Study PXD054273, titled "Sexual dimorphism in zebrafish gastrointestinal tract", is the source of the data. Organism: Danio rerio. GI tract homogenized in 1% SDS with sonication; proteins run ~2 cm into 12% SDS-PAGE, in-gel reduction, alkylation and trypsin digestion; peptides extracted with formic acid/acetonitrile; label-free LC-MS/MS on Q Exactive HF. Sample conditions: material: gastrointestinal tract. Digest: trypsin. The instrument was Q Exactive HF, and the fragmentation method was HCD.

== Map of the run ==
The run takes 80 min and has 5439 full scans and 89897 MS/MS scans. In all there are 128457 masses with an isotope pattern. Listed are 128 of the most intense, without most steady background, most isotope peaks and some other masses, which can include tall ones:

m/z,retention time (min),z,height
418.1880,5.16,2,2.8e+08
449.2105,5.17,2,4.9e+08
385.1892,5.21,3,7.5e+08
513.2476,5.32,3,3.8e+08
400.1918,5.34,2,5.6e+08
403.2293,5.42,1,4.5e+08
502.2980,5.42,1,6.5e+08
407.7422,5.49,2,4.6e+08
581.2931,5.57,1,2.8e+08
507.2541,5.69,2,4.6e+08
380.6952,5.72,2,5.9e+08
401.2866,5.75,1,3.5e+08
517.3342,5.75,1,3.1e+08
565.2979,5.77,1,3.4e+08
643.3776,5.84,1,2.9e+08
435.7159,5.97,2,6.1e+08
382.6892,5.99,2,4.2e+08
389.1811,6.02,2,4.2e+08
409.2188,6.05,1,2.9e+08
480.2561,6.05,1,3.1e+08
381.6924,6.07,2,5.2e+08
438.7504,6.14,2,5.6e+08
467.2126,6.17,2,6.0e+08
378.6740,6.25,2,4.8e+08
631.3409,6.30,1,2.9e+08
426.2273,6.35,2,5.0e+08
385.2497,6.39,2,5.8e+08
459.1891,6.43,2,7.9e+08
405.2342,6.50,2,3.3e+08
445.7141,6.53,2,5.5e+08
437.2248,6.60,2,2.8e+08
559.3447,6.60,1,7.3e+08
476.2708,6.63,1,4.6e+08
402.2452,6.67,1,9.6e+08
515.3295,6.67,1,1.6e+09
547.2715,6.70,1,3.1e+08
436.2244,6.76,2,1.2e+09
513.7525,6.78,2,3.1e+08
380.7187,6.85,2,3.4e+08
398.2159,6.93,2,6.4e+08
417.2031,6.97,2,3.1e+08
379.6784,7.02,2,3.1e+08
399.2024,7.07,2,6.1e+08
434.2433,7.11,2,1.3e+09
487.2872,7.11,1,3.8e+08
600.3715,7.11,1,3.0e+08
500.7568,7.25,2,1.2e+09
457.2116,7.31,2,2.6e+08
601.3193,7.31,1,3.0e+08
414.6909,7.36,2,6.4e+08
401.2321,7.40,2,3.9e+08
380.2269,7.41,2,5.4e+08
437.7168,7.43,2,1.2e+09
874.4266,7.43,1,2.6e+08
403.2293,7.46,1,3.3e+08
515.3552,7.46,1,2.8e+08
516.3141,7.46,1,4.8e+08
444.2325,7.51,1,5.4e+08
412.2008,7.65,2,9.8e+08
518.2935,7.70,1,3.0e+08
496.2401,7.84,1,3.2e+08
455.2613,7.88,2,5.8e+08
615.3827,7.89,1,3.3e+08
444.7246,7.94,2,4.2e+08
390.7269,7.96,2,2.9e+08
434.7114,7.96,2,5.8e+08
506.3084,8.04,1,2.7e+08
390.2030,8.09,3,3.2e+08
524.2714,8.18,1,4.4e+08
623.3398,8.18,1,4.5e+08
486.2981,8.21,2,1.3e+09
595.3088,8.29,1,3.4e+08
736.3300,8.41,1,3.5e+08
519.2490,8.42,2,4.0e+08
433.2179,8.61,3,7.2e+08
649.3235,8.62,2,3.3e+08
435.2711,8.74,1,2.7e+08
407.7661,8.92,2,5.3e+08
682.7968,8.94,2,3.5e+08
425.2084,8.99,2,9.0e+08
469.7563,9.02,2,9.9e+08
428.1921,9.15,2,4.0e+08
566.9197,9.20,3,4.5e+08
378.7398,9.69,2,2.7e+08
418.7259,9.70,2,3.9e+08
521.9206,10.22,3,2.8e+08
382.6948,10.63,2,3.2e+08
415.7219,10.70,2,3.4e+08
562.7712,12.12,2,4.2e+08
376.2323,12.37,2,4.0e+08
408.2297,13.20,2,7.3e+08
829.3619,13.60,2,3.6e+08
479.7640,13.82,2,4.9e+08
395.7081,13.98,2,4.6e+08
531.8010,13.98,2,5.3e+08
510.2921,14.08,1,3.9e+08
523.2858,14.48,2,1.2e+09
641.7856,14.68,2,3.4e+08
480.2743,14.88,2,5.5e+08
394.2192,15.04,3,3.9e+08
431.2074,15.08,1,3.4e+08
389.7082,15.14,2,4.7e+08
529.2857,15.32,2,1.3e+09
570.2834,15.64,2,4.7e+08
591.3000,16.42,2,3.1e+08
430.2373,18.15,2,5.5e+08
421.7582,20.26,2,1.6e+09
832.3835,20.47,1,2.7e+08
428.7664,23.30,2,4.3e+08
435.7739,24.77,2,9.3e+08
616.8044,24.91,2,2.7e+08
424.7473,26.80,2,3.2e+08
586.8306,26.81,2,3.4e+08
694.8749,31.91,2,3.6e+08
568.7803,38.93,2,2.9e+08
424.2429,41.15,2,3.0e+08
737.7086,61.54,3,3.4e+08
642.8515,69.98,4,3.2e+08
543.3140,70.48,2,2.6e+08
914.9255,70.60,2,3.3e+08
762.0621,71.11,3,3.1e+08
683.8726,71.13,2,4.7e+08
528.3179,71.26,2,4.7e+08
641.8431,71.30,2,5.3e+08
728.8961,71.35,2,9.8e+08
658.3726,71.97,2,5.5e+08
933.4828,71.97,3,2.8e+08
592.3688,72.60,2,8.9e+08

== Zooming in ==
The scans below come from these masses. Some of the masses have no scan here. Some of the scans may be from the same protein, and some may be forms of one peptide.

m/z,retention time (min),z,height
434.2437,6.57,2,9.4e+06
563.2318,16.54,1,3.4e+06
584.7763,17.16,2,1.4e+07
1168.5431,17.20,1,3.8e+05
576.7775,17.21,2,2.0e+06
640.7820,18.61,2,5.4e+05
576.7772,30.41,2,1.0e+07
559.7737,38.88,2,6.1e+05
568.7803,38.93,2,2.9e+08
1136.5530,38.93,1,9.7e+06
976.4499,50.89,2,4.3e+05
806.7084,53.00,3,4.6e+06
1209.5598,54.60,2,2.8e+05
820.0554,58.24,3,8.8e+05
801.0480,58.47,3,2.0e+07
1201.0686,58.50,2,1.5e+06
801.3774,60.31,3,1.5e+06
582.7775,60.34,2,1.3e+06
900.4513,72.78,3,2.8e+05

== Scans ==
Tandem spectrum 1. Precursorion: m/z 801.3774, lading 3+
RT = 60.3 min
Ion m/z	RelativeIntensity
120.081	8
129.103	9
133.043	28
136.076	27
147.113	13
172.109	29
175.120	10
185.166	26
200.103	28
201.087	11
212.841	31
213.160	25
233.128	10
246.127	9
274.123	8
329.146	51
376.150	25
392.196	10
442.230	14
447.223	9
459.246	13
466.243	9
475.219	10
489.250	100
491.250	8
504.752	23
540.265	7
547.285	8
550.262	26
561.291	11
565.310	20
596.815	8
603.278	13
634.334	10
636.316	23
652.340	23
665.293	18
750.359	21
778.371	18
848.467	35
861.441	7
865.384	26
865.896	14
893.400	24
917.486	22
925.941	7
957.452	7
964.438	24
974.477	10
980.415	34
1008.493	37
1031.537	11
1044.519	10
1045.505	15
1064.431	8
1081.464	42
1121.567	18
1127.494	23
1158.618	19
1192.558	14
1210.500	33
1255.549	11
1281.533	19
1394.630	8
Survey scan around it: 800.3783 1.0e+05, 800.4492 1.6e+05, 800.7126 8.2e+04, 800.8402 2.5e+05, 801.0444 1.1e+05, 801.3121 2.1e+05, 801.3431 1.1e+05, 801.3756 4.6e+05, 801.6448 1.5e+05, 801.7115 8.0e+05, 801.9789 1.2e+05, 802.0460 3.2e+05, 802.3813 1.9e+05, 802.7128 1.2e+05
Identified fragments: 147.113 = y1 | 392.196 = y4 | 489.250 = y5 | 636.316 = y6 | 750.359 = y7 | 865.384 = y8 | 980.415 = y9 | 1081.464 = y10 | 1210.500 = y11 | 1281.533 = y12 | 1394.630 = y13 | 466.243 = b4 | 565.310 = b5 | 652.340 = b6 | 848.467 = b8 | 1008.493 = b9 | 504.752 = b9++ | 1121.567 = b10 | 561.291 = b10++ | 596.815 = b11++ | 957.452 = b17++ | 129.103 = y1-H2O | 1064.431 = y10-NH3 | 634.334 = b6-H2O | 201.087 = internal-AE | 246.127 = internal-C(cam)L-CO | 274.123 = internal-C(cam)L | 120.081 = imm. F | 133.043 = imm. C(cam)
First choice: INTHVSPVC(cam)LAETN(deam)DNFPGGMK 0.98
Source protein: chymotrypsin (ctrb.1, Q7SX97)

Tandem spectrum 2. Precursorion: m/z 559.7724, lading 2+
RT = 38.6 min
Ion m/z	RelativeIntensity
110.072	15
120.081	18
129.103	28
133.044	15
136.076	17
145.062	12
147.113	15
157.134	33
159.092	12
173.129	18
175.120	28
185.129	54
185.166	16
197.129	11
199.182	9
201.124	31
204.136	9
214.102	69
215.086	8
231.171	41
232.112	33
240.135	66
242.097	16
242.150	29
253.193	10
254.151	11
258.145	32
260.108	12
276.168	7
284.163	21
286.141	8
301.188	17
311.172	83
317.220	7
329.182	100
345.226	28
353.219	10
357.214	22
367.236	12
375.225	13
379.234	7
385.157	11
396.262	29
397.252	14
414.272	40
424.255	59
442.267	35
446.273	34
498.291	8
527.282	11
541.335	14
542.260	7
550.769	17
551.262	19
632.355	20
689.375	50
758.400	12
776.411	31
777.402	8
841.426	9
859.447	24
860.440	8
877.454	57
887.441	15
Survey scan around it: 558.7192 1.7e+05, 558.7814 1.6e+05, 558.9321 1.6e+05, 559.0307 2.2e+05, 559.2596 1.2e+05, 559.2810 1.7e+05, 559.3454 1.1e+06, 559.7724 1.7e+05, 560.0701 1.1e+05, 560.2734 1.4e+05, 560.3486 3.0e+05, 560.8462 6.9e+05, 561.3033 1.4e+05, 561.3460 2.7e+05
Identified fragments: 175.120 = y1 | 276.168 = y2 | 446.273 = y4 | 632.355 = y5 | 689.375 = y6 | 776.411 = y7 | 859.447 = y8 | 260.108 = b2 | 758.400 = y7-H2O | 242.097 = b2-H2O | 133.044 = a1 | 232.112 = a2 | 550.769 = precursor-H2O++ | 551.262 = precursor-NH3++ | 159.092 = imm. W
First choice: C(cam)VT(-h2o)SGWGLTR 0.70
Source protein: chymotrypsin (ctrb.1, Q7SX97), if the peptide is right

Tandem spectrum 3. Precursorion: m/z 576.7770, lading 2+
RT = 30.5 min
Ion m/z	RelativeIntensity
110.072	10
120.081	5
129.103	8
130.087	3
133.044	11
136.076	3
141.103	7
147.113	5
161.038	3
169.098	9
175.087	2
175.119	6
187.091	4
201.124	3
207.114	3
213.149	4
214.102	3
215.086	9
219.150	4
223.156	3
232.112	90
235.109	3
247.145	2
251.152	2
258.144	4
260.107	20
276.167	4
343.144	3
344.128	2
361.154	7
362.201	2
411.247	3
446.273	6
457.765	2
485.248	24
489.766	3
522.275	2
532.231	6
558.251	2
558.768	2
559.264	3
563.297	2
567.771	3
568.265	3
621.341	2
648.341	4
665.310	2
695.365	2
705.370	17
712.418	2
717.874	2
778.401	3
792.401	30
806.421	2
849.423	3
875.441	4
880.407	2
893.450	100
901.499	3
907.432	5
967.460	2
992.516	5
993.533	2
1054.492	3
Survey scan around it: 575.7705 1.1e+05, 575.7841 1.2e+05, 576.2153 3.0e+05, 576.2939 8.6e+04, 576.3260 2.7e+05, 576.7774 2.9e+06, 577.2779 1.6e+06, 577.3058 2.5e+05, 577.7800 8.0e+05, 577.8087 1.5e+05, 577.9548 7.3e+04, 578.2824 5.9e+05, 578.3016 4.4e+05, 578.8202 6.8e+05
Identified fragments: 175.119 = y1 | 276.167 = y2 | 446.273 = y4 | 648.341 = y5 | 705.370 = y6 | 792.401 = y7 | 893.450 = y8 | 992.516 = y9 | 260.107 = b2 | 361.154 = b3 | 875.441 = y8-H2O | 343.144 = b3-H2O | 133.044 = a1 | 232.112 = a2 | 567.771 = precursor-H2O++ | 568.265 = precursor-NH3++ | 201.124 = internal-VT
First choice: C(cam)VTSGW(ox)GLTR 0.90
Source protein: chymotrypsin (ctrb.1, Q7SX97)

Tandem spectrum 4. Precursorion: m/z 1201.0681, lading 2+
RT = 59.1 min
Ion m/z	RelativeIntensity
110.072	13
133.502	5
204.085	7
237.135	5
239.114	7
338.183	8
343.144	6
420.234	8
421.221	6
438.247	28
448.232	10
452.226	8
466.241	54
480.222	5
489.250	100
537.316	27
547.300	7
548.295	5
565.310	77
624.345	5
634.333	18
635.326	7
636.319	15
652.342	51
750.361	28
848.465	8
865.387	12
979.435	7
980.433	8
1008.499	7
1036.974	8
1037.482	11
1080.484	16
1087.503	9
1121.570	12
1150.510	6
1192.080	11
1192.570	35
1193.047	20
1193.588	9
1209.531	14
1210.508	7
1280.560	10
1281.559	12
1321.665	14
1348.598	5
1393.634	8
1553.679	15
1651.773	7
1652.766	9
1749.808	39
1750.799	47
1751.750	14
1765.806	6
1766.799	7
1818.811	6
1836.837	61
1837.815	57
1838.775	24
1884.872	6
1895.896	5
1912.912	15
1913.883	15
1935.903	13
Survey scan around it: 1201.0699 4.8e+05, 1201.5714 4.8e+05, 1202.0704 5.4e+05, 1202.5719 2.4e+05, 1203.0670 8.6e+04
Compared with scan 1, this peptide measures about 0.99 Da lighter. The peaks in common include that scan's b6, b8, b9, b10, y5, y6, y7 and y8. Shifted by that mass: scan 1's y9 to 979.435, y10 to 1080.484, y11 to 1209.531, y12 to 1280.560, y13 to 1393.634.
Identified fragments: 489.250 = y5 | 636.319 = y6 | 750.361 = y7 | 865.387 = y8 | 979.435 = y9 | 1080.484 = y10 | 1209.531 = y11 | 1280.560 = y12 | 1393.634 = y13 | 1553.679 = y14 | 1652.766 = y15 | 1749.808 = y16 | 1836.837 = y17 | 1935.903 = y18 | 1036.974 = y19++ | 1087.503 = y20++ | 466.241 = b4 | 565.310 = b5 | 652.342 = b6 | 848.465 = b8 | 1008.499 = b9 | 1121.570 = b10 | 1321.665 = b12 | 1651.773 = b15 | 1765.806 = b16 | 1912.912 = b17 | 1818.811 = y17-H2O | 448.232 = b4-H2O | 547.300 = b5-H2O | 634.333 = b6-H2O | 635.326 = b6-NH3 | 1895.896 = b17-NH3 | 438.247 = a4 | 537.316 = a5 | 624.345 = a6 | 1192.080 = precursor-H2O++ | 1192.570 = precursor-NH3++ | 237.135 = internal-HV | 239.114 = internal-TH | 338.183 = internal-THV | 343.144 = internal-PGGM | 421.221 = internal-HVSP | 452.226 = internal-NTHV | 110.072 = imm. H | 980.433 = y9 isotope | 1037.482 = y19++ isotope | 1281.559 = y12 isotope | 1750.799 = y16 isotope | 1766.799 = b16 isotope
First choice: INTHVSPVC(cam)LAETNDNFPGGMK 0.99
Source protein: chymotrypsin (ctrb.1, Q7SX97)

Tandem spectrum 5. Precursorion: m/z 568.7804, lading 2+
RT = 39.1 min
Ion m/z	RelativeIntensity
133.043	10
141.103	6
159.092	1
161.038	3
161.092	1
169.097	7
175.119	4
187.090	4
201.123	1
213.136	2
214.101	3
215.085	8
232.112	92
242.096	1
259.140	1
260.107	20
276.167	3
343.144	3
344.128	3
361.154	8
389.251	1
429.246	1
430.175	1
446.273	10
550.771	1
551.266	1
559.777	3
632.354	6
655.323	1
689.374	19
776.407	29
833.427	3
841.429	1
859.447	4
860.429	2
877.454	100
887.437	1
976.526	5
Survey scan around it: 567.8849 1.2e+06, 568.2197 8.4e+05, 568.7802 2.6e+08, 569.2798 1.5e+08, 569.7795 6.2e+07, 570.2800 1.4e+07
Against scan 3, this peptide measures about 15.99 Da lighter. The peaks in common include scan 3's b2, b3, y1, y2 and y4. Moved by the same mass: that scan's y5 to 632.354, y6 to 689.374, y7 to 776.407, y8 to 877.454, y9 to 976.526.
Identified fragments: 175.119 = y1 | 276.167 = y2 | 389.251 = y3 | 446.273 = y4 | 632.354 = y5 | 689.374 = y6 | 776.407 = y7 | 877.454 = y8 | 976.526 = y9 | 260.107 = b2 | 361.154 = b3 | 259.140 = y2-NH3 | 429.246 = y4-NH3 | 859.447 = y8-H2O | 860.429 = y8-NH3 | 242.096 = b2-H2O | 343.144 = b3-H2O | 430.175 = b4-H2O | 133.043 = a1 | 232.112 = a2 | 559.777 = precursor-H2O++ | 201.123 = internal-VT | 159.092 = imm. W
First choice: C(cam)VTSGWGLTR 0.99
Source protein: chymotrypsin (ctrb.1, Q7SX97)

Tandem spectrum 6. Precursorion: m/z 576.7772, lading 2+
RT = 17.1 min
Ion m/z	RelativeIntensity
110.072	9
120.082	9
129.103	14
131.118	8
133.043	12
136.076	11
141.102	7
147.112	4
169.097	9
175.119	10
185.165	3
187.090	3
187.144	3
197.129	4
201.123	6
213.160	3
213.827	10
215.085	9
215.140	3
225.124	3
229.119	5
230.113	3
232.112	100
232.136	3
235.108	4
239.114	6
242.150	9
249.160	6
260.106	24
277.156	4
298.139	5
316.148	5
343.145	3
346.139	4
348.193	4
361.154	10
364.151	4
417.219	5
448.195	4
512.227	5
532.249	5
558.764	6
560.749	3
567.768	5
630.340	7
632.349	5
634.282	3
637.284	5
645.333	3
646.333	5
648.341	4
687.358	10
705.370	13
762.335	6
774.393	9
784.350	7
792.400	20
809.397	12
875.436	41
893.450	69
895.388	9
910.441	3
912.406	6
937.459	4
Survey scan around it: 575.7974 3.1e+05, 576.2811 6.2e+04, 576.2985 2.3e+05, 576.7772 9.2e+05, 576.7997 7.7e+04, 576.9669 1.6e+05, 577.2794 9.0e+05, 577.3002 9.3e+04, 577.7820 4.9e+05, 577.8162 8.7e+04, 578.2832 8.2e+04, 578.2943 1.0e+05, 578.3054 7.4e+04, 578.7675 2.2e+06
The same precursor as scan 3, but 13 min earlier. Shared peaks include scan 3's b2, b3, y1, y5, y6, y7 and y8.
Identified fragments: 175.119 = y1 | 648.341 = y5 | 705.370 = y6 | 792.400 = y7 | 893.450 = y8 | 260.106 = b2 | 361.154 = b3 | 630.340 = y5-H2O | 687.358 = y6-H2O | 774.393 = y7-H2O | 875.436 = y8-H2O | 343.145 = b3-H2O | 133.043 = a1 | 232.112 = a2 | 567.768 = precursor-H2O++ | 187.144 = internal-LT-CO | 197.129 = internal-LT-H2O | 201.123 = internal-VT | 215.140 = internal-LT
First choice: C(cam)VTSGW(ox)GLTR 0.70
Source protein: chymotrypsin (ctrb.1, Q7SX97), if the peptide is right

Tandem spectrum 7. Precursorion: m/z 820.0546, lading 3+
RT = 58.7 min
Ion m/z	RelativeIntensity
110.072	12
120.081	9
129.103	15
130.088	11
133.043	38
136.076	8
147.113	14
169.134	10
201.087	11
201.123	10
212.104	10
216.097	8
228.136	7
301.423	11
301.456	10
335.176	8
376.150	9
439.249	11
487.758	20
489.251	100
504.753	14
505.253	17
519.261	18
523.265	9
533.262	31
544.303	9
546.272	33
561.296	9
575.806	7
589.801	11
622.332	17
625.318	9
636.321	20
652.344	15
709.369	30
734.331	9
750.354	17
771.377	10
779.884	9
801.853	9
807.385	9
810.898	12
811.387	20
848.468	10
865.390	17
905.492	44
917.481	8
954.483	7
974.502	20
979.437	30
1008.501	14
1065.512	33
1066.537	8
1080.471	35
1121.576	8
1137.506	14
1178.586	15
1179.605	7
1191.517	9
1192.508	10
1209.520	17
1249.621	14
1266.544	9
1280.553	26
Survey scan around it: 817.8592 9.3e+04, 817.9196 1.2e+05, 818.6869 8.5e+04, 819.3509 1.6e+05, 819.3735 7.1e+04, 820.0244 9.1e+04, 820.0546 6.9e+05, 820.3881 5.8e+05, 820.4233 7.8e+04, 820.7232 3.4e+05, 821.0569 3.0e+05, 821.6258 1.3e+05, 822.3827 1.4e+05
Compared with scan 4, this peptide measures about 57.02 Da heavier. The peaks in common include scan 4's y5, y6, y7, y8, y9, y10, y11 and y12. Shifted by that mass: scan 4's b4 to 523.265, b5 to 622.332, b6 to 709.369, b8 to 905.492, b9 to 1065.512.
Identified fragments: 147.113 = y1 | 335.176 = y3 | 489.251 = y5 | 636.321 = y6 | 750.354 = y7 | 865.390 = y8 | 979.437 = y9 | 1080.471 = y10 | 1209.520 = y11 | 1280.553 = y12 | 228.136 = b2 | 523.265 = b4 | 622.332 = b5 | 709.369 = b6 | 905.492 = b8 | 1065.512 = b9 | 533.262 = b9++ | 1178.586 = b10 | 589.801 = b10++ | 1249.621 = b11 | 625.318 = b11++ | 129.103 = y1-H2O | 130.088 = y1-NH3 | 1191.517 = y11-H2O | 1192.508 = y11-NH3 | 505.253 = b4-H2O | 201.087 = internal-AE | 212.104 = internal-PGG | 216.097 = internal-NT | 110.072 = imm. H | 120.081 = imm. F | 133.043 = imm. C(cam)
First choice: INTH(cam)VSPVC(cam)LAETNDNFPGGMK 0.70
Source protein: chymotrypsin (ctrb.1, Q7SX97), if the peptide is right

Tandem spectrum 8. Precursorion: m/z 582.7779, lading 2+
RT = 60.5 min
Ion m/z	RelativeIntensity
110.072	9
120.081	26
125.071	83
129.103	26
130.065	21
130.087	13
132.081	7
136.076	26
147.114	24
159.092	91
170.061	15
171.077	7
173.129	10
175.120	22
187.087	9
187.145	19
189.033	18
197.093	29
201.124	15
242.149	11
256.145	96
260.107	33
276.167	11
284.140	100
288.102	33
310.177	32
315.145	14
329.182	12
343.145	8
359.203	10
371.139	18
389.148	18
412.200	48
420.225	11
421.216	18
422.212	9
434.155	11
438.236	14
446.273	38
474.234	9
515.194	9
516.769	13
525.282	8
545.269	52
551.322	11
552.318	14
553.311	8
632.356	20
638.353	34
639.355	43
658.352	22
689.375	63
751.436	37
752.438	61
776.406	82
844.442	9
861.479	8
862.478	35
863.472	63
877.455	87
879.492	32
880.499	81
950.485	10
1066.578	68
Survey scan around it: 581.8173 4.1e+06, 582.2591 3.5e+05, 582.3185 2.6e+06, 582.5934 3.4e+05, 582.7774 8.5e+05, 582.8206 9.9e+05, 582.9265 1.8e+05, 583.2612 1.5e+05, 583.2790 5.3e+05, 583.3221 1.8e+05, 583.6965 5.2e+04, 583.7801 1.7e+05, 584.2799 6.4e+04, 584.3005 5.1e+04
Against scan 5, the neutral mass is about 28.00 Da heavier. Shared peaks include that scan's y1, y2, y4, y5, y6, y7 and y8. Shifted by that mass: scan 5's b2 to 288.102, b3 to 389.148.
Identified fragments: 175.120 = y1 | 276.167 = y2 | 446.273 = y4 | 632.356 = y5 | 689.375 = y6 | 776.406 = y7 | 877.455 = y8 | 189.033 = b1 | 288.102 = b2 | 389.148 = b3 | 371.139 = b3-H2O | 515.194 = b5-H2O | 260.107 = a2 | 159.092 = imm. W
First choice: (fo)-C(cam)VTSGWGLTR 0.90
Source protein: chymotrypsin (ctrb.1, Q7SX97)

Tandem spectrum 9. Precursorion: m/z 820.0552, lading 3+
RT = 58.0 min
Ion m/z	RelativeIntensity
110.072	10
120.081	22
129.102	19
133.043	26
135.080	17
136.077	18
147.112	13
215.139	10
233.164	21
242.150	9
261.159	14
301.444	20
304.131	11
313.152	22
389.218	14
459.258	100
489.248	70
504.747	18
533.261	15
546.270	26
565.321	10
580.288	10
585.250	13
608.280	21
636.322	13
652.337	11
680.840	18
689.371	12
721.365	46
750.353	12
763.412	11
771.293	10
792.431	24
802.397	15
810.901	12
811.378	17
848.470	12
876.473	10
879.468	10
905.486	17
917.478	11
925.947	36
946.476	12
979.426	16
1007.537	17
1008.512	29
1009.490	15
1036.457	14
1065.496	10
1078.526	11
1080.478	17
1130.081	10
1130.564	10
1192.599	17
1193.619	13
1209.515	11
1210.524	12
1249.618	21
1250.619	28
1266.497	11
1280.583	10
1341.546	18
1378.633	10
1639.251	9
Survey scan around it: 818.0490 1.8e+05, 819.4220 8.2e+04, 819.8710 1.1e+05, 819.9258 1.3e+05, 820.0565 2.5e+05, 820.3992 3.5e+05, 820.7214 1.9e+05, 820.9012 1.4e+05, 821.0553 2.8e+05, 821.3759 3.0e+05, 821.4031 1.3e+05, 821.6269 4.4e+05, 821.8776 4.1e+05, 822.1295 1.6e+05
Identified fragments: none made
First choice: unknown

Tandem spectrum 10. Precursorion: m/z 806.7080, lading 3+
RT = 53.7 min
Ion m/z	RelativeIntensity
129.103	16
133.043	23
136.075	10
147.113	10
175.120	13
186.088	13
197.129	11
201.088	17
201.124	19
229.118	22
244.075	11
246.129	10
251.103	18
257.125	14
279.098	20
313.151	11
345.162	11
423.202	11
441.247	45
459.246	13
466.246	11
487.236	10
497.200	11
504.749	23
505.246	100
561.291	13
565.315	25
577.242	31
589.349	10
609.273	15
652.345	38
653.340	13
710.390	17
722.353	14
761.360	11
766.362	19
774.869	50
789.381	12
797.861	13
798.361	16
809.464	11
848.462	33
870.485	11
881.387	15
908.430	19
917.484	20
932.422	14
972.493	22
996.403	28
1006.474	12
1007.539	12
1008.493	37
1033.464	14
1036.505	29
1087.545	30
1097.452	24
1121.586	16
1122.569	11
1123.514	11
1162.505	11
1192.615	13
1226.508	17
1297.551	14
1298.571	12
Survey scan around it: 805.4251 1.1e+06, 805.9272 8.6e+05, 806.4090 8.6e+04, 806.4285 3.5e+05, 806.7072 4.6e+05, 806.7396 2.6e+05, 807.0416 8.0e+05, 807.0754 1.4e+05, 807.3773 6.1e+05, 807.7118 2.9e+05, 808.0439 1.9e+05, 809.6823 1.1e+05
Against scan 1, the neutral mass is about 15.99 Da heavier. Shared peaks include that scan's b5, b6, b8, b9, b9++, b10, b10++ and y1. Shifted by that mass: scan 1's y5 to 505.246, y7 to 766.362, y8 to 881.387, y9 to 996.403, y10 to 1097.452.
Identified fragments: 147.113 = y1 | 505.246 = y5 | 766.362 = y7 | 881.387 = y8 | 996.403 = y9 | 1097.452 = y10 | 1226.508 = y11 | 1297.551 = y12 | 466.246 = b4 | 565.315 = b5 | 652.345 = b6 | 848.462 = b8 | 1008.493 = b9 | 504.749 = b9++ | 1121.586 = b10 | 561.291 = b10++ | 1192.615 = b11 | 129.103 = y1-H2O | 1033.464 = b19-H2O++ | 345.162 = internal-C(cam)LA | 133.043 = imm. C(cam)
First choice: INTHVSPVC(cam)LAETN(deam)DNFP(ox)GGMK 0.55; else INTHVSPVC(cam)LAETN(deam)DNFPGGM(ox)K 0.45
The site of the modification is ambiguous.
Source protein: chymotrypsin (ctrb.1, Q7SX97)

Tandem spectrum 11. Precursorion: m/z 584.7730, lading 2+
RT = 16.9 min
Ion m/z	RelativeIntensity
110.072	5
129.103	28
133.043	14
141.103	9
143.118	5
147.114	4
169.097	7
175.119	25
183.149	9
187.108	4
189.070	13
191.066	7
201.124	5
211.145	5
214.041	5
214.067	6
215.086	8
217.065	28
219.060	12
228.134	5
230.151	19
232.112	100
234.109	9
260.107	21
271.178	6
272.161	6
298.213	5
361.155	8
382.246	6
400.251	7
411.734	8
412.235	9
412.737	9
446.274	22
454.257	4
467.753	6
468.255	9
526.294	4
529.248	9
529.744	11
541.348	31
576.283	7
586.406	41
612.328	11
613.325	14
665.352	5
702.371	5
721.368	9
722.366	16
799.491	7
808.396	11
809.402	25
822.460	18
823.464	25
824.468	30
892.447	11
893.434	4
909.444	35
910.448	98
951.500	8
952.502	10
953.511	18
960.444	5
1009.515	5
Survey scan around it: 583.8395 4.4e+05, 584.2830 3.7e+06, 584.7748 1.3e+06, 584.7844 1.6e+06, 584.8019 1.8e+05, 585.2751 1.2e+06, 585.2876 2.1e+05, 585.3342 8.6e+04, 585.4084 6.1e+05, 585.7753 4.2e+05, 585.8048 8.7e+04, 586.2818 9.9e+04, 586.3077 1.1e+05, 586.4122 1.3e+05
Compared with scan 5, this peptide measures about 31.99 Da heavier. The peaks in common include scan 5's b2, b3, y1 and y4. Shifted by that mass: that scan's y6 to 721.368, y7 to 808.396, y8 to 909.444.
Identified fragments: 175.119 = y1 | 446.274 = y4 | 721.368 = y6 | 808.396 = y7 | 909.444 = y8 | 260.107 = b2 | 361.155 = b3 | 133.043 = a1 | 232.112 = a2 | 272.161 = internal-GLT
First choice: C(cam)VTSGW(diox)GLTR 0.85
Source protein: chymotrypsin (ctrb.1, Q7SX97)

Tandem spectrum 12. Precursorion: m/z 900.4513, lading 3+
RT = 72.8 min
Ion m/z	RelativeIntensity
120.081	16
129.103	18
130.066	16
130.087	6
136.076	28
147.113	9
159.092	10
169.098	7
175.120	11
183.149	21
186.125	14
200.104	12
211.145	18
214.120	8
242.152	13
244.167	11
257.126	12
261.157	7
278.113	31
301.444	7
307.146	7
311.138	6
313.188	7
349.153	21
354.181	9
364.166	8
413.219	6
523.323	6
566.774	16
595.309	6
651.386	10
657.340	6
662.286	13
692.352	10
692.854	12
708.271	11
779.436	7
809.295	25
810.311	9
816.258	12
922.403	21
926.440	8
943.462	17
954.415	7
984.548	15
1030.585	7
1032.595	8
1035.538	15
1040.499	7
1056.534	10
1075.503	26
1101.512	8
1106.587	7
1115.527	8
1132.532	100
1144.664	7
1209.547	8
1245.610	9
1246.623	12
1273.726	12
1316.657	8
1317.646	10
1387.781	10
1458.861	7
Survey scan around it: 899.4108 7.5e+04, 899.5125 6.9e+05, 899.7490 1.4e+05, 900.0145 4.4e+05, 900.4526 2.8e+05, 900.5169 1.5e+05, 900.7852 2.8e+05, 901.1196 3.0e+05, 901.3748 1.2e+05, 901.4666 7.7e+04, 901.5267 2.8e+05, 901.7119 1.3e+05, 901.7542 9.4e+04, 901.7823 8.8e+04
Identified fragments: 147.113 = y1 | 307.146 = y2 | 708.271 = y5 | 809.295 = y6 | 922.403 = y7 | 1132.532 = y9 | 566.774 = y9++ | 1245.610 = y10 | 1316.657 = y11 | 278.113 = b2 | 349.153 = b3 | 662.286 = b6 | 943.462 = b9 | 1056.534 = b10 | 129.103 = y1-H2O | 130.087 = y1-NH3 | 926.440 = b9-NH3 | 169.098 = internal-AP | 183.149 = internal-LP-CO | 200.104 = internal-QA | 211.145 = internal-LP | 242.152 = internal-LQ | 257.126 = internal-QQ | 523.323 = internal-PALLQ | 595.309 = internal-PDTPAL | 651.386 = internal-PALLQQ | 136.076 = imm. Y | 1246.623 = y10 isotope
First choice: YNAPDTPALLQQAALPLLTNDD(cam)C(cam)K 0.40; else YNAPDTPALLQQAALPLLTND(cam)DC(cam)K 0.35
The site of the modification is ambiguous.
Source protein: chymotrypsin (ctrb.1, Q7SX97), if the peptide is right

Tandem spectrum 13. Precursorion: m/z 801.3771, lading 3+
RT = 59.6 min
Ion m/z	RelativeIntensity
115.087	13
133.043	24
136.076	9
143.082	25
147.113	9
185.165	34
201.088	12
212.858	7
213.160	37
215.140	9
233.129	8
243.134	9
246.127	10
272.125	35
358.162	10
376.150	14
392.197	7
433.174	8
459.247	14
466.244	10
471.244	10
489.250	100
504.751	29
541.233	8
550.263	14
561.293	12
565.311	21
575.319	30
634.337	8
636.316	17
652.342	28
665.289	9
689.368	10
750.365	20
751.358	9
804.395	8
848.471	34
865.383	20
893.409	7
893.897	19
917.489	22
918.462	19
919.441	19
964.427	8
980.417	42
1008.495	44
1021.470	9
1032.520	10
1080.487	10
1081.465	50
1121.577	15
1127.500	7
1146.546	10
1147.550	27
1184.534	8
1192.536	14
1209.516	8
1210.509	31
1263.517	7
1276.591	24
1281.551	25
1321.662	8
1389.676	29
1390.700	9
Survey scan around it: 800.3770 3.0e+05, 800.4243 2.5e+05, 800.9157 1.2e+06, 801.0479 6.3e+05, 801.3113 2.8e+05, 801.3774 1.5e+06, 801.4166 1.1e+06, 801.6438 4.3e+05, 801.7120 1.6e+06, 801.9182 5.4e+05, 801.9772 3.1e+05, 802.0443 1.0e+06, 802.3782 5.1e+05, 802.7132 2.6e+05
The same precursor as scan 1. Shared peaks include that scan's y5, y6, y7, y8, y9, y10, y11 and y12.
Identified fragments: 147.113 = y1 | 392.197 = y4 | 489.250 = y5 | 636.316 = y6 | 750.365 = y7 | 865.383 = y8 | 980.417 = y9 | 1081.465 = y10 | 541.233 = y10++ | 1210.509 = y11 | 1281.551 = y12 | 466.244 = b4 | 565.311 = b5 | 652.342 = b6 | 848.471 = b8 | 1008.495 = b9 | 504.751 = b9++ | 1121.577 = b10 | 561.293 = b10++ | 1321.662 = b12 | 634.337 = b6-H2O | 201.088 = internal-AE | 133.043 = imm. C(cam)
First choice: INTHVSPVC(cam)LAETN(deam)DNFPGGMK 0.95
Source protein: chymotrypsin (ctrb.1, Q7SX97)

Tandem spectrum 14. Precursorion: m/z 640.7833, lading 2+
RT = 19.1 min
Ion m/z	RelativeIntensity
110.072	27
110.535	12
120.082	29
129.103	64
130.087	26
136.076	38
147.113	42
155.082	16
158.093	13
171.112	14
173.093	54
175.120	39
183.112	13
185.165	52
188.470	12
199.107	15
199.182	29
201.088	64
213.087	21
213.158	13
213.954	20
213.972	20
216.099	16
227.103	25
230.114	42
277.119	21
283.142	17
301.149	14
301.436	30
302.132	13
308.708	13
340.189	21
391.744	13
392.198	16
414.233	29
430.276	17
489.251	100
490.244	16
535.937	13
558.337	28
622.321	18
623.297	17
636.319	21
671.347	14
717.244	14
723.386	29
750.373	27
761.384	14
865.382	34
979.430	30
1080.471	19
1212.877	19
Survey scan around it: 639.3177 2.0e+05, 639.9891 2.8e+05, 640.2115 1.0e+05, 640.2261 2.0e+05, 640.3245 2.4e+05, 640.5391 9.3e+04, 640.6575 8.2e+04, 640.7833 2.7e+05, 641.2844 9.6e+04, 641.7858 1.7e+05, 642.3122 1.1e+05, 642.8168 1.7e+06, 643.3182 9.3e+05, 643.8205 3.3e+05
Against scan 4, this peptide measures about 1120.57 Da lighter. The peaks in common include scan 4's y5, y6, y7, y8, y9 and y10. Moved by the same mass: that scan's b12 to 201.088 (b2 here).
Identified fragments: 147.113 = y1 | 392.198 = y4 | 489.251 = y5 | 636.319 = y6 | 750.373 = y7 | 865.382 = y8 | 979.430 = y9 | 1080.471 = y10 | 201.088 = b2 | 302.132 = b3 | 129.103 = y1-H2O | 130.087 = y1-NH3 | 173.093 = a2 | 120.082 = imm. F
First choice: AETNDNFPGGMK 0.99
Source protein: chymotrypsin (ctrb.1, Q7SX97)

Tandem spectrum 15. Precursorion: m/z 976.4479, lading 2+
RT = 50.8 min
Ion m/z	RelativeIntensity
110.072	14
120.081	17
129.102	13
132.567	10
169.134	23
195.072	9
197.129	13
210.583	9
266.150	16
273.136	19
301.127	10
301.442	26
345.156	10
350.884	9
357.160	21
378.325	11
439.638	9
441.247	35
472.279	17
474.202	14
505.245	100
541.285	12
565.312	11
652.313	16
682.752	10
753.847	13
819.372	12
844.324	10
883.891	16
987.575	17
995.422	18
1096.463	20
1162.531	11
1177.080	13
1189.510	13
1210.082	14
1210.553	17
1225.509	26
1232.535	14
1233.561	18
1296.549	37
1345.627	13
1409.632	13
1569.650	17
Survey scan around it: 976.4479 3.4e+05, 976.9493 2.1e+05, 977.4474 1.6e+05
Identified fragments: 505.245 = y5 | 652.313 = y6 | 995.422 = y9 | 1096.463 = y10 | 1225.509 = y11 | 1296.549 = y12 | 1409.632 = y13 | 1569.650 = y14 | 129.102 = y1-H2O | 266.150 = b3-H2O | 345.156 = internal-C(cam)LA | 357.160 = internal-PVC(cam) | 474.202 = internal-C(cam)LAE | 120.081 = imm. F
First choice: VSPVC(cam)LAETNDNFP(ox)GGMK 0.55; else VSPVC(cam)LAETNDNFPGGM(ox)K 0.35
The site of the modification is ambiguous.
Source protein: chymotrypsin (ctrb.1, Q7SX97)

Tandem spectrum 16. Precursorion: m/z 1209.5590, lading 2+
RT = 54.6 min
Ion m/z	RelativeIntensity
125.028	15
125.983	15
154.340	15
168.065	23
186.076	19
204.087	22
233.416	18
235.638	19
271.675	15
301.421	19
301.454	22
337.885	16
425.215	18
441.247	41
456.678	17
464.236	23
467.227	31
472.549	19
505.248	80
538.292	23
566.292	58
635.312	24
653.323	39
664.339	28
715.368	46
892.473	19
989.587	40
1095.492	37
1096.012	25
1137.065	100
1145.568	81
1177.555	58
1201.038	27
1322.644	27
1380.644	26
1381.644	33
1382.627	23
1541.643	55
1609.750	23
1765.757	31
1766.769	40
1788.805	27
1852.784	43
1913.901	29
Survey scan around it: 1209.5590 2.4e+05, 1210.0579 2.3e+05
Identified fragments: 505.248 = y5 | 1765.757 = y16 | 1852.784 = y17 | 1095.492 = y20++ | 467.227 = b4 | 566.292 = b5 | 653.323 = b6 | 1322.644 = b12 | 1766.769 = b16 | 1913.901 = b17 | 635.312 = b6-H2O | 1201.038 = precursor-NH3++ | 425.215 = internal-THVS
First choice: IN(deam)THVSPVC(cam)LAETNDNFP(ox)GGMK 0.45; else IN(deam)THVSPVC(cam)LAETNDNFPGGM(ox)K 0.30
The site of the modification is ambiguous.
Source protein: chymotrypsin (ctrb.1, Q7SX97), if the peptide is right

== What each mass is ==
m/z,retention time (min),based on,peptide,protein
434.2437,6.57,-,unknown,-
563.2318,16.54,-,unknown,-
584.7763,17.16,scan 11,C(cam)VTSGW(diox)GLTR,ctrb.1
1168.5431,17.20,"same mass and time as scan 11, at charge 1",C(cam)VTSGW(diox)GLTR,ctrb.1
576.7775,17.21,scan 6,C(cam)VTSGW(ox)GLTR (uncertain),"ctrb.1, if the peptide is right"
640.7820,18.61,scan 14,AETNDNFPGGMK,ctrb.1
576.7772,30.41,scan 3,C(cam)VTSGW(ox)GLTR,ctrb.1
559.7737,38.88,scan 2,C(cam)VT(-h2o)SGWGLTR (uncertain),"ctrb.1, if the peptide is right"
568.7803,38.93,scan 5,C(cam)VTSGWGLTR,ctrb.1
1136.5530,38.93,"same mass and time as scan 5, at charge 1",C(cam)VTSGWGLTR,ctrb.1
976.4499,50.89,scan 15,VSPVC(cam)LAETNDNFP(ox)GGMK (site uncertain),ctrb.1
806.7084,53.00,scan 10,INTHVSPVC(cam)LAETN(deam)DNFP(ox)GGMK (site uncertain),ctrb.1
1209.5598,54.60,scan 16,IN(deam)THVSPVC(cam)LAETNDNFP(ox)GGMK (only a guess),"ctrb.1, if the peptide is right"
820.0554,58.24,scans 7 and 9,INTH(cam)VSPVC(cam)LAETNDNFPGGMK (uncertain),"ctrb.1, if the peptide is right"
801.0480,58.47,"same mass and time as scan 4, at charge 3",INTHVSPVC(cam)LAETNDNFPGGMK,ctrb.1
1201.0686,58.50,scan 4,INTHVSPVC(cam)LAETNDNFPGGMK,ctrb.1
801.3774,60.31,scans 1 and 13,INTHVSPVC(cam)LAETN(deam)DNFPGGMK,ctrb.1
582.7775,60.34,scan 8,(fo)-C(cam)VTSGWGLTR,ctrb.1
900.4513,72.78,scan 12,YNAPDTPALLQQAALPLLTNDD(cam)C(cam)K (only a guess),"ctrb.1, if the peptide is right"

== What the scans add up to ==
- Scans 1, 3, 4, 5, 8, 10, 11, 13, 14 and 15: 4 peptides of chymotrypsin (ctrb.1, Q7SX97). These scans cover residues 132-163 of its 263 residues. Scans 2, 6, 7, 12 and 16 may belong here too.